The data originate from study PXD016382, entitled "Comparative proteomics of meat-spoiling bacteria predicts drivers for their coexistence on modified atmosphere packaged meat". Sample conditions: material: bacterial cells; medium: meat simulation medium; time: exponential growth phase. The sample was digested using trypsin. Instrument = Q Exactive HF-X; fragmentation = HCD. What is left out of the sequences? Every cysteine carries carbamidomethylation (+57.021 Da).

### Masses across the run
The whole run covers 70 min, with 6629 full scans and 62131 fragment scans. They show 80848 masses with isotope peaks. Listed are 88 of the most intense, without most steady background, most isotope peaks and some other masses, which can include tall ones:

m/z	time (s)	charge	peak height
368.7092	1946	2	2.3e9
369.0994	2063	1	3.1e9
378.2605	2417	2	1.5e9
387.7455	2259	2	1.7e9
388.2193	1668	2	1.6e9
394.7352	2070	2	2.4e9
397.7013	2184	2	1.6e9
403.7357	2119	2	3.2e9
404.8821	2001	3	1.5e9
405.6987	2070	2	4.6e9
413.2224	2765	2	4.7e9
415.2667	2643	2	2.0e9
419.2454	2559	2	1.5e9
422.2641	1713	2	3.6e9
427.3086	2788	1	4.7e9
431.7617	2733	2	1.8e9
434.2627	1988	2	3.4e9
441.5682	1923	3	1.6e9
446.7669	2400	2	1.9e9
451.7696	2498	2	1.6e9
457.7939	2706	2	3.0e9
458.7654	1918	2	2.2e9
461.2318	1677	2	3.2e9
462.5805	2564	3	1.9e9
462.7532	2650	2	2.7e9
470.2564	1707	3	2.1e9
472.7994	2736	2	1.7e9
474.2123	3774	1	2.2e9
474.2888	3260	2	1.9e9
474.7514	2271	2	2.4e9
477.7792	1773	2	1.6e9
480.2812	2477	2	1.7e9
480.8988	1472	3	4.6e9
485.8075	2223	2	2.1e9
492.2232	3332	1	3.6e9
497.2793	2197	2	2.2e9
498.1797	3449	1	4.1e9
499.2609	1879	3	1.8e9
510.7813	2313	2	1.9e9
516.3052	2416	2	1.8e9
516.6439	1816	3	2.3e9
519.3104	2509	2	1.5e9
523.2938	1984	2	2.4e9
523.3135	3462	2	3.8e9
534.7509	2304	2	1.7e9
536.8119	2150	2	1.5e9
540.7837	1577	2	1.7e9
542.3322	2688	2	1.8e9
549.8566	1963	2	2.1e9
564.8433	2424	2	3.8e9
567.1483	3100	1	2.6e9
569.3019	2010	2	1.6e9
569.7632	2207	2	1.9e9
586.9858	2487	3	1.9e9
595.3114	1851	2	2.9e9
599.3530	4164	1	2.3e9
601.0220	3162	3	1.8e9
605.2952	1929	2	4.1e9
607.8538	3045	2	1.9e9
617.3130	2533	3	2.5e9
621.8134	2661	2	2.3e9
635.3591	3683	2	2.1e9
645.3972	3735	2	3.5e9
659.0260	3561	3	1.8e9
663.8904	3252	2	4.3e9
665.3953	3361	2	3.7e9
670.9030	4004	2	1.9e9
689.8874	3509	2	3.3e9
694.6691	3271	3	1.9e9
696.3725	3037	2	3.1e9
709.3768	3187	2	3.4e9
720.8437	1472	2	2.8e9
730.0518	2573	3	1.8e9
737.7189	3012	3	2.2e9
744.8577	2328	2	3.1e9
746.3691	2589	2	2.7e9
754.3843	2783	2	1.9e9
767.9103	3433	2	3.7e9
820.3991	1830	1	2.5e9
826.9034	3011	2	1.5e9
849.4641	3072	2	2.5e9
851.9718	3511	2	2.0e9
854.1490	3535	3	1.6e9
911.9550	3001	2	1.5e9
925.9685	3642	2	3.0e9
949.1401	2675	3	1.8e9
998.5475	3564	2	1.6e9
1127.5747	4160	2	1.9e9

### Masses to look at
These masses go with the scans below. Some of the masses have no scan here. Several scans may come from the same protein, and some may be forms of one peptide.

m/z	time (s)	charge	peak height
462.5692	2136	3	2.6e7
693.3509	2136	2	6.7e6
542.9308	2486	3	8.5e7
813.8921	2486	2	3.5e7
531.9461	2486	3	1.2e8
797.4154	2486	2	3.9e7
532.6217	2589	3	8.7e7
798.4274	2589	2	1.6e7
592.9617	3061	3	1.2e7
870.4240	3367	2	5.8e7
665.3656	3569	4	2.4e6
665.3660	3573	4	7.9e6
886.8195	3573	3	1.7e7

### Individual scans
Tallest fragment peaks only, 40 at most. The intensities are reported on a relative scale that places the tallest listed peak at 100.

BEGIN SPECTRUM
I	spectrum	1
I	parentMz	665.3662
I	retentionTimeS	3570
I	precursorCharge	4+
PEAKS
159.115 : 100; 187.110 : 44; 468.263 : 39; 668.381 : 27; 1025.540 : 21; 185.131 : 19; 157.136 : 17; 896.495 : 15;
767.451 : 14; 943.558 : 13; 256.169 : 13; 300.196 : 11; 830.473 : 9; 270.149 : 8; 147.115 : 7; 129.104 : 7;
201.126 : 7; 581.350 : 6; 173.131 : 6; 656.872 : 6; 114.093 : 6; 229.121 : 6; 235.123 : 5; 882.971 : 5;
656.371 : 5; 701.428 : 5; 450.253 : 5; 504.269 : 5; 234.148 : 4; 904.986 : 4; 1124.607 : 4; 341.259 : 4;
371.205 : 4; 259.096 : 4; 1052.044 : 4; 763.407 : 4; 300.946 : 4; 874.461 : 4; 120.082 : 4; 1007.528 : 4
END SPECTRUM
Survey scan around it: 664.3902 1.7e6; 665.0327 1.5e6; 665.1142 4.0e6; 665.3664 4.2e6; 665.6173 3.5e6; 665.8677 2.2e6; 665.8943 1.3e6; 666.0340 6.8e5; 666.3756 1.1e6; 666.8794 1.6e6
Candidates: {"SVLAAIDTYKELGATVEEVSLPHSK via the M+1 peak": "99%"}
Protein: Glutamyl-tRNA(Gln) amidotransferase subunit A (gatA, A0AAW9K2H9)
Assignments:
- y1 +K, 147.115
- y2 +S, 234.148
- y3 +H, 371.205
- y4 +P, 468.263
- y5 +L, 581.350
- y6 +S, 668.381
- y7 +V, 767.451
- y8 +E, 896.495
- y9 +E, 1025.540
- y10 +V, 1124.607
- y19^2, 1052.044
- b2 +SV, 187.110
- b3 +L, 300.196
- y1-H2O, 129.104
- y4-H2O, 450.253
- y9-H2O, 1007.528
- y9-H2O^2, 504.269
- a2, 159.115
- int LA-CO, 157.136
- int TV-CO, 173.131
- int LA, 185.131
- int TV, 201.126
- int ID, 229.121
- int PH, 235.123
- int LAA, 256.169
- int EE, 259.096

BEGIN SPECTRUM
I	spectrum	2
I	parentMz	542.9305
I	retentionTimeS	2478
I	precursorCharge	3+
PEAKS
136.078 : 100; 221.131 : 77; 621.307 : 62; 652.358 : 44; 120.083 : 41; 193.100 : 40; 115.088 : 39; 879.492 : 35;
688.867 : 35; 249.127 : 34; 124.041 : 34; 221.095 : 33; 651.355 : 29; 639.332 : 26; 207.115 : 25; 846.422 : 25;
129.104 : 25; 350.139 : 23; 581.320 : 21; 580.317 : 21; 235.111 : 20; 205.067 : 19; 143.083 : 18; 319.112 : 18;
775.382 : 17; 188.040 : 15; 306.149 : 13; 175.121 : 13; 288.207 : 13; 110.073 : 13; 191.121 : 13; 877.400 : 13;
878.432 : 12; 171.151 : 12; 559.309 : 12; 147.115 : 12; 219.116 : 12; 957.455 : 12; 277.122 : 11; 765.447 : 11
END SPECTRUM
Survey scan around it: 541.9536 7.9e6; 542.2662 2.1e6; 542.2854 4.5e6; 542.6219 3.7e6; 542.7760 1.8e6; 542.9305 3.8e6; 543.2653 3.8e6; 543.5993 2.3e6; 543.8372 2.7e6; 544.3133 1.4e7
Candidates: {"AAYAFEQATDFHQK": "90%"}
Protein: Glutamyl-tRNA(Gln) amidotransferase subunit A (gatA, A0AAW9K2H9)
Assignments:
- y1 +K, 147.115
- y4 +FHQ, 559.309
- y6 +TD, 775.382
- y7 +A, 846.422
- b2 +AA, 143.083
- b3 +Y, 306.149
- y1-H2O, 129.104
- y8-NH3, 957.455
- a2, 115.088
- immonium H, 110.073
- immonium F, 120.083
- immonium Y, 136.078

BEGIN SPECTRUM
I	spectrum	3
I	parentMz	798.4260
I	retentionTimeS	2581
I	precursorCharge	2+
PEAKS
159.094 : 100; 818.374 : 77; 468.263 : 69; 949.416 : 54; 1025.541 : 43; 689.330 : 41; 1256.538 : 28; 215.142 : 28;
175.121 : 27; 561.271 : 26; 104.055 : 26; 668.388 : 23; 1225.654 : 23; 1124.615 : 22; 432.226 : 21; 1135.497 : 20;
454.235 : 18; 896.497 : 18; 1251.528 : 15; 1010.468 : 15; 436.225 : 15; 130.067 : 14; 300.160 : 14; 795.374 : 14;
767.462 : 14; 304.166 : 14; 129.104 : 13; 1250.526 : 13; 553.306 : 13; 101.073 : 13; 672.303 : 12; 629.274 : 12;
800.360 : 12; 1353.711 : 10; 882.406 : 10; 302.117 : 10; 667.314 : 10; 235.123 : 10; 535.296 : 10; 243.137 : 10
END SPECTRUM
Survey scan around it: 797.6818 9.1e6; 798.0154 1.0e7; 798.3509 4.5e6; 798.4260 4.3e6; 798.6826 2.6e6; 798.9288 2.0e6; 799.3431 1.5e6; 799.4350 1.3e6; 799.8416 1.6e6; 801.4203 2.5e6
Candidates: {"ELGATVEEVSLPHSK": "99%"}
Protein: Glutamyl-tRNA(Gln) amidotransferase subunit A (gatA, A0AAW9K2H9)
Assignments:
- y4, 468.263
- y6 +SL, 668.388
- y7 +V, 767.462
- y8 +E, 896.497
- y9 +E, 1025.541
- y10 +V, 1124.615
- y13 +GAT, 1353.711
- b2 +EL, 243.137
- b3 +G, 300.160
- b12, 1225.654
- y1-H2O, 129.104
- b5-H2O, 454.235
- b6-H2O, 553.306
- a2, 215.142
Looks chimeric with: IGETHEGASQMDWMEQEQER, 3+, precursor 797.68. Ions: y1 175.121, y2 304.166, y3 432.226, y4 561.271, b6 667.314, y5 689.330, b8 795.374, y6 818.374, b9 882.406, y7 949.416, b10 1010.468, y8 1135.497, y9 1250.526, b12 1256.538

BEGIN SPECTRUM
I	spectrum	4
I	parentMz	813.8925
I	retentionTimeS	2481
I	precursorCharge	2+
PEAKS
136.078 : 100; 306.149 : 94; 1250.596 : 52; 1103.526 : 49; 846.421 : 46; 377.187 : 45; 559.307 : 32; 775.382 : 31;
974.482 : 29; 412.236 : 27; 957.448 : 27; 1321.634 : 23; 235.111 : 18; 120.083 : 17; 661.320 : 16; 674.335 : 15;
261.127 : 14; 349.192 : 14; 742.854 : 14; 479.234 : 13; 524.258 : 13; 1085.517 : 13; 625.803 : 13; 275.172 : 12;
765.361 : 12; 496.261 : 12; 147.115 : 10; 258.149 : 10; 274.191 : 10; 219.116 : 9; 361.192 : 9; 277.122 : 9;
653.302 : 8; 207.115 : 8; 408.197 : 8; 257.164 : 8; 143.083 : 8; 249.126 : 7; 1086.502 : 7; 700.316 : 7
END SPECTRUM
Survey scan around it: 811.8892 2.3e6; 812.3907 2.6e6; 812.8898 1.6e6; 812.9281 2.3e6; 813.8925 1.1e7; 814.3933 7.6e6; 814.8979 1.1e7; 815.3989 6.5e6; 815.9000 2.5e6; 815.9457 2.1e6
Same neutral mass as scan 2, in a different charge state and at about the same time. Shared peaks include scan 2's b2, b3, y1, y4, y6 and y7.
Candidates: {"AAYAFEQATDFHQK": "99%"}
Protein: Glutamyl-tRNA(Gln) amidotransferase subunit A (gatA, A0AAW9K2H9)
Assignments:
- y1 +K, 147.115
- y2 +Q, 275.172
- y3 +H, 412.236
- y4 +F, 559.307
- y5 +D, 674.335
- y6 +T, 775.382
- y7 +A, 846.421
- y8 +Q, 974.482
- y9 +E, 1103.526
- y10 +F, 1250.596
- y10^2, 625.803
- y11 +A, 1321.634
- y11^2, 661.320
- y12^2 +Y, 742.854
- b2 +AA, 143.083
- b3 +Y, 306.149
- b4 +A, 377.187
- b5 +F, 524.258
- b6 +E, 653.302
- y2-H2O, 257.164
- y2-NH3, 258.149
- y8-NH3, 957.448
- y8-NH3^2, 479.234
- y9-H2O, 1085.517
- y9-NH3, 1086.502
- a4, 349.192
- a5, 496.261
- int AY-CO, 207.115
- int AF, 219.116
- int AY, 235.111
- int FE-CO, 249.126
- int FE, 277.122
- immonium F, 120.083
- immonium Y, 136.078

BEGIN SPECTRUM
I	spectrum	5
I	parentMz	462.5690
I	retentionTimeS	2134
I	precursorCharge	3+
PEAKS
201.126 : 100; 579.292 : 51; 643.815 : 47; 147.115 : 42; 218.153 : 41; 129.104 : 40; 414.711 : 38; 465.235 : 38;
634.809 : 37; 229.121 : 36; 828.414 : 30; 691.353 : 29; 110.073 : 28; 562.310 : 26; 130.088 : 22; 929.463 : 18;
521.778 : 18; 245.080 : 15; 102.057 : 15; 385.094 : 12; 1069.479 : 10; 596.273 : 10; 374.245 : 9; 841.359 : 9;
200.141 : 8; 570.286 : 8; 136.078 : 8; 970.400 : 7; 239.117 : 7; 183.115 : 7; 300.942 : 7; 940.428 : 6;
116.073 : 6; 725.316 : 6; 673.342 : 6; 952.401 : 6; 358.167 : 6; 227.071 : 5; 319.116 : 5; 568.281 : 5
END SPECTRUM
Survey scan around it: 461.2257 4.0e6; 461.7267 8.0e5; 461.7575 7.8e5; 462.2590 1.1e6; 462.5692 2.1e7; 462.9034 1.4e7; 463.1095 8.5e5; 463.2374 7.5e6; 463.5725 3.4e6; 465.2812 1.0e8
Candidates: {"VEDLTHEGMGVAK": "99%"}
Protein: 23S rRNA (Uracil(1939)-C(5))-methyltransferase RlmD (rlmD, A0AAW9JQC8)
Assignments:
- y1 +K, 147.115
- y2 +A, 218.153
- y4 +GV, 374.245
- y6 +GM, 562.310
- y7 +E, 691.353
- y8 +H, 828.414
- y8^2, 414.711
- y9 +T, 929.463
- y9^2, 465.235
- y10^2 +L, 521.778
- y11^2 +D, 579.292
- y12^2 +E, 643.815
- b2 +VE, 229.121
- b10, 1069.479
- y1-H2O, 129.104
- y1-NH3, 130.088
- y2-H2O, 200.141
- y7-H2O, 673.342
- y11-H2O^2, 570.286
- y12-H2O^2, 634.809
- a2, 201.126
- int ED-H2O, 227.071
- int TH, 239.117
- int ED, 245.080
- int EDL, 358.167
- immonium E, 102.057
- immonium H, 110.073

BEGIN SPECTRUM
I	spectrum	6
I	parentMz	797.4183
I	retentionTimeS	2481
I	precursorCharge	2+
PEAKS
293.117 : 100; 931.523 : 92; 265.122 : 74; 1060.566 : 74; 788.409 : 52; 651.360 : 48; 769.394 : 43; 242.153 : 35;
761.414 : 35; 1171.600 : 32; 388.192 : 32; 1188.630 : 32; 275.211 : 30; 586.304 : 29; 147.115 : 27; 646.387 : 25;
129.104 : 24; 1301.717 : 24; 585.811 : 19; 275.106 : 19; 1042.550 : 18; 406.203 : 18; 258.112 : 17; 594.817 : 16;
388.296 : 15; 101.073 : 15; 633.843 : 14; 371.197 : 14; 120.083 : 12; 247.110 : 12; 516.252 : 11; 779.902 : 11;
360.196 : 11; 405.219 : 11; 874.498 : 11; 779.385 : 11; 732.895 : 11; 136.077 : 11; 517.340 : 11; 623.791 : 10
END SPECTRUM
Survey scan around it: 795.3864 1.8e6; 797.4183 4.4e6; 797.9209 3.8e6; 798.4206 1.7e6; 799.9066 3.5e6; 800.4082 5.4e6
Candidates: {"EYLQEGIDEEIKK": "99%"}
Protein: Glutamyl-tRNA(Gln) amidotransferase subunit A (gatA, A0AAW9K2H9)
Assignments:
- y1 +K, 147.115
- y2 +K, 275.211
- y3 +I, 388.296
- y4 +E, 517.340
- y5 +E, 646.387
- y6 +D, 761.414
- y7 +I, 874.498
- y8 +G, 931.523
- y9 +E, 1060.566
- y10 +Q, 1188.630
- y10^2, 594.817
- y11 +L, 1301.717
- y11^2, 651.360
- y12^2 +Y, 732.895
- b2 +EY, 293.117
- b3 +L, 406.203
- y1-H2O, 129.104
- y9-H2O, 1042.550
- y10-NH3, 1171.600
- y10-H2O^2, 585.811
- y10-NH3^2, 586.304
- b2-H2O, 275.106
- b3-H2O, 388.192
- b4-H2O, 516.252
- a2, 265.122
- prec-H2O^2, 788.409
- int LQ, 242.153
- int QE, 258.112
- int LQE, 371.197
- int YLQ, 405.219
- immonium Q, 101.073
- immonium Y, 136.077

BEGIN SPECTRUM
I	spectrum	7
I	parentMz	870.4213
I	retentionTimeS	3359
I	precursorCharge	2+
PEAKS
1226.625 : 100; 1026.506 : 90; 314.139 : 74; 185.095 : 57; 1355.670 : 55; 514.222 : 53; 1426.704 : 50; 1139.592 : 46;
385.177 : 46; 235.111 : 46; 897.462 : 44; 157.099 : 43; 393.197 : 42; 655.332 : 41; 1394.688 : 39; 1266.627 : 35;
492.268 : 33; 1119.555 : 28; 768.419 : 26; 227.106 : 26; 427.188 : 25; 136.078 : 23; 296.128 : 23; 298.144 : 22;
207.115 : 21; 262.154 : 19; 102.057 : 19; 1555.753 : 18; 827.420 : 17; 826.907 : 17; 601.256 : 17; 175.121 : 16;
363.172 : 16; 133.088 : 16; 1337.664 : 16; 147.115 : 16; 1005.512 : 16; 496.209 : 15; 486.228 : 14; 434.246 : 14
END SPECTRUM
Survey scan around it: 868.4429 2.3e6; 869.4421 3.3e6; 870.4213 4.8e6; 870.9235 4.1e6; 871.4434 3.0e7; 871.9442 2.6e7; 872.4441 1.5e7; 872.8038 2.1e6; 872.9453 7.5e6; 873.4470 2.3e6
Candidates: {"SPEAESLEELYVMSR": "99%"}
Protein: Glutamyl-tRNA(Gln) amidotransferase subunit A (gatA, A0AAW9K2H9)
Assignments:
- y1 +R, 175.121
- y2 +S, 262.154
- y3 +M, 393.197
- y4 +V, 492.268
- y5 +Y, 655.332
- y6 +L, 768.419
- y7 +E, 897.462
- y8 +E, 1026.506
- y9 +L, 1139.592
- y10 +S, 1226.625
- y11 +E, 1355.670
- y12 +A, 1426.704
- y13 +E, 1555.753
- y14^2 +P, 826.907
- b2 +SP, 185.095
- b3 +E, 314.139
- b4 +A, 385.177
- b5 +E, 514.222
- b6 +S, 601.256
- y11-H2O, 1337.664
- b3-H2O, 296.128
- b5-H2O, 496.209
- a2, 157.099
- a5, 486.228
- int PE, 227.106
- int PEA, 298.144
- int PEAE, 427.188
- immonium E, 102.057
- immonium Y, 136.078

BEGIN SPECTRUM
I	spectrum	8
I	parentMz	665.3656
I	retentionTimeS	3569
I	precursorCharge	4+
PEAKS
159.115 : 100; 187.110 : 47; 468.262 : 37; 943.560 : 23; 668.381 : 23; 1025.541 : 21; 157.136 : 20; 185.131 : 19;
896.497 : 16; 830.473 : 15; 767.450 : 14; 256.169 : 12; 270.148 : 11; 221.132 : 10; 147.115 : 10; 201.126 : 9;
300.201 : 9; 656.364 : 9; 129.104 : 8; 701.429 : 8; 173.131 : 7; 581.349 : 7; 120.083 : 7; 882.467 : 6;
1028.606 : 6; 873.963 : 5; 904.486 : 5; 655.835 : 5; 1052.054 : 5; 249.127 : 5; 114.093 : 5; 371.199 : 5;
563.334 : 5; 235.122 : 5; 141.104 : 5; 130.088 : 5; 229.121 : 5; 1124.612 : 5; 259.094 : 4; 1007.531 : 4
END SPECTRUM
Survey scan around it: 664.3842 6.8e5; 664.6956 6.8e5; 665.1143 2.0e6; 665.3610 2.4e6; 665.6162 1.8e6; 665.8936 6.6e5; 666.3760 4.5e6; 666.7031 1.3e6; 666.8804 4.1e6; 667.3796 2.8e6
Candidates: {"SVLAAIDTYKELGATVEEVSLPHSK via the M+1 peak": "90%"}
Protein: Glutamyl-tRNA(Gln) amidotransferase subunit A (gatA, A0AAW9K2H9)
Assignments:
- y1 +K, 147.115
- y4 +PHS, 468.262
- y5 +L, 581.349
- y6 +S, 668.381
- y7 +V, 767.450
- y8 +E, 896.497
- y9 +E, 1025.541
- y10 +V, 1124.612
- y19^2, 1052.054
- b2 +SV, 187.110
- y1-H2O, 129.104
- y1-NH3, 130.088
- y5-H2O, 563.334
- y9-H2O, 1007.531
- a2, 159.115
- int LA-CO, 157.136
- int TV-CO, 173.131
- int LA, 185.131
- int TV, 201.126
- int ID, 229.121
- int PH, 235.122
- int LAA, 256.169
- int EE, 259.094
- int AAID, 371.199

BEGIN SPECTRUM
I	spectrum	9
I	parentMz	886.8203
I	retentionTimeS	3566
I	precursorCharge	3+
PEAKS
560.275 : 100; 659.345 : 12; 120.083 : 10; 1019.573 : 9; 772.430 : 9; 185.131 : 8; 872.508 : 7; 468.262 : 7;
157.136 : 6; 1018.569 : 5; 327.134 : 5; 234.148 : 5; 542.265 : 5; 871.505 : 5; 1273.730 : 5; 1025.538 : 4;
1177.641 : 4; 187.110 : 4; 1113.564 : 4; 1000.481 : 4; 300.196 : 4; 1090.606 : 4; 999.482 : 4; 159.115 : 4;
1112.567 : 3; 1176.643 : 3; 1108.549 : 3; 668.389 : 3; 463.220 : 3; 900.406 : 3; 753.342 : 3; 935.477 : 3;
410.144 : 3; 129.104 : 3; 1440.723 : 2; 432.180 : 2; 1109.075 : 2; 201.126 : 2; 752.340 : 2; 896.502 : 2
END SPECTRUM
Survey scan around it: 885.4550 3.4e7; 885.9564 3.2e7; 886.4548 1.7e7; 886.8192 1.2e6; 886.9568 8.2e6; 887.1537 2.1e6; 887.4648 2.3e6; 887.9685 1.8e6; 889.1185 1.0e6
Candidates: {"SVLAAIDTYKELGATVEEVSLPHSK via the M+1 peak": "60%", "none of these": "40%"}
Protein: Glutamyl-tRNA(Gln) amidotransferase subunit A (gatA, A0AAW9K2H9), if the peptide is right
Assignments:
- y2 +SK, 234.148
- y4 +PH, 468.262
- y8, 896.502
- y9 +E, 1025.538
- b2 +SV, 187.110
- b3 +L, 300.196
- y1-H2O, 129.104
- a2, 159.115

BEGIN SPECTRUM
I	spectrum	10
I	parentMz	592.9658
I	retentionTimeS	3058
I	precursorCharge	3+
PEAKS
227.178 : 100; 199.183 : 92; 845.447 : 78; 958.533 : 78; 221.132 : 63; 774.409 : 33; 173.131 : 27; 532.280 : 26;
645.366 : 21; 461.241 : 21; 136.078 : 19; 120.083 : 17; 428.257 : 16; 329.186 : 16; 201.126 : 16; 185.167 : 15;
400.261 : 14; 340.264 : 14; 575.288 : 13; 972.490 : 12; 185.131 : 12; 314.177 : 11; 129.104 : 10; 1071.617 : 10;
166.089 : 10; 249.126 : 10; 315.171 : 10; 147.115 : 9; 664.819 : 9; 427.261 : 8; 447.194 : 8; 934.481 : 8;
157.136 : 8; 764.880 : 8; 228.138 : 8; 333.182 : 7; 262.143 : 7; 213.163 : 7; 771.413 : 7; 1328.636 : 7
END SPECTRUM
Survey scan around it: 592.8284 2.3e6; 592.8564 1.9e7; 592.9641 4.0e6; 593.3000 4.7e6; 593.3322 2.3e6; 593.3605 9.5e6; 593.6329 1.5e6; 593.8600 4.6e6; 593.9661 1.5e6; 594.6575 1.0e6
Candidates: {"TFSLSSGYYDAYFKK": "80%", "none of these": "20%"}
Protein: Glutamyl-tRNA(Gln) amidotransferase subunit A (gatA, A0AAW9K2H9), if the peptide is right
Assignments:
- y1 +K, 147.115
- y6, 771.413
- y7 +Y, 934.481
- y11, 1328.636
- y11^2, 664.819
- y13^2 +SL, 764.880
- b2 +TF, 249.126
- y1-H2O, 129.104
- a2, 221.132
- immonium F, 120.083
- immonium Y, 136.078

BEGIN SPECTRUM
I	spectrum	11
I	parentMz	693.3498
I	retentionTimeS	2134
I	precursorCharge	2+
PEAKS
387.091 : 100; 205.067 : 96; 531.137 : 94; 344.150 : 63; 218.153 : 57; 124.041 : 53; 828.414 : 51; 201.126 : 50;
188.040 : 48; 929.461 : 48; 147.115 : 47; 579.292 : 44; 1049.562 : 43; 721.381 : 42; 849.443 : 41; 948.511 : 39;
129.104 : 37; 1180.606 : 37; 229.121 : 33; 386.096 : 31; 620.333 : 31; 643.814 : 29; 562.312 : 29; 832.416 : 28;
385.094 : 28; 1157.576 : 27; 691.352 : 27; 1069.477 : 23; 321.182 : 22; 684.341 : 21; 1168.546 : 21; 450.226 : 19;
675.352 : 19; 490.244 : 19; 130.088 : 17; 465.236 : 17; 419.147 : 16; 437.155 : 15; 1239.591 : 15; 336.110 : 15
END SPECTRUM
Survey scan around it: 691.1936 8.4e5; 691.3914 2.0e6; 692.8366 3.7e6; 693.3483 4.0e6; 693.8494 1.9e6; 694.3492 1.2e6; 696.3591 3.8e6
The same neutral mass as scan 5, in a different charge state and at about the same time. The peaks in common include that scan's y2, y6, y7, y8, y9, y9^2, y11^2 and y12^2.
Candidates: {"VEDLTHEGMGVAK": "99%"}
Protein: 23S rRNA (Uracil(1939)-C(5))-methyltransferase RlmD (rlmD, A0AAW9JQC8)
Assignments:
- y1 +K, 147.115
- y2 +A, 218.153
- y6, 562.312
- y7 +E, 691.352
- y8 +H, 828.414
- y9 +T, 929.461
- y9^2, 465.236
- y11 +DL, 1157.576
- y11^2, 579.292
- y12^2 +E, 643.814
- b2 +VE, 229.121
- b3 +D, 344.150
- b10, 1069.477
- b11 +V, 1168.546
- b12 +A, 1239.591
- y1-H2O, 129.104
- y1-NH3, 130.088
- a2, 201.126
- prec-H2O^2, 684.341

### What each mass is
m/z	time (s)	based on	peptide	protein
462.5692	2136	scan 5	VEDLTHEGMGVAK	rlmD
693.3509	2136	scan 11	VEDLTHEGMGVAK	rlmD
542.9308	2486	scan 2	AAYAFEQATDFHQK	gatA
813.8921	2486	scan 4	AAYAFEQATDFHQK	gatA
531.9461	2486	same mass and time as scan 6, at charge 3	EYLQEGIDEEIKK	gatA
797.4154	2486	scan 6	EYLQEGIDEEIKK	gatA
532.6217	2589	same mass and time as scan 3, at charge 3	ELGATVEEVSLPHSK	gatA
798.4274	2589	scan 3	ELGATVEEVSLPHSK	gatA
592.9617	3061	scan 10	TFSLSSGYYDAYFKK (uncertain)	gatA, if the peptide is right
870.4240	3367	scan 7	SPEAESLEELYVMSR	gatA
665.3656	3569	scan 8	SVLAAIDTYKELGATVEEVSLPHSK via the M+1 peak	gatA
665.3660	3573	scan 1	SVLAAIDTYKELGATVEEVSLPHSK via the M+1 peak	gatA
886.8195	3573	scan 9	SVLAAIDTYKELGATVEEVSLPHSK via the M+1 peak (uncertain)	gatA, if the peptide is right

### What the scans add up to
- Scans 1, 2, 3, 4, 6, 7 and 8: 5 peptides of Glutamyl-tRNA(Gln) amidotransferase subunit A (gatA, A0AAW9K2H9). These scans cover residues 264-301, 331-345 and 467-480 of its 484 residues. Scans 9 and 10 may belong here too.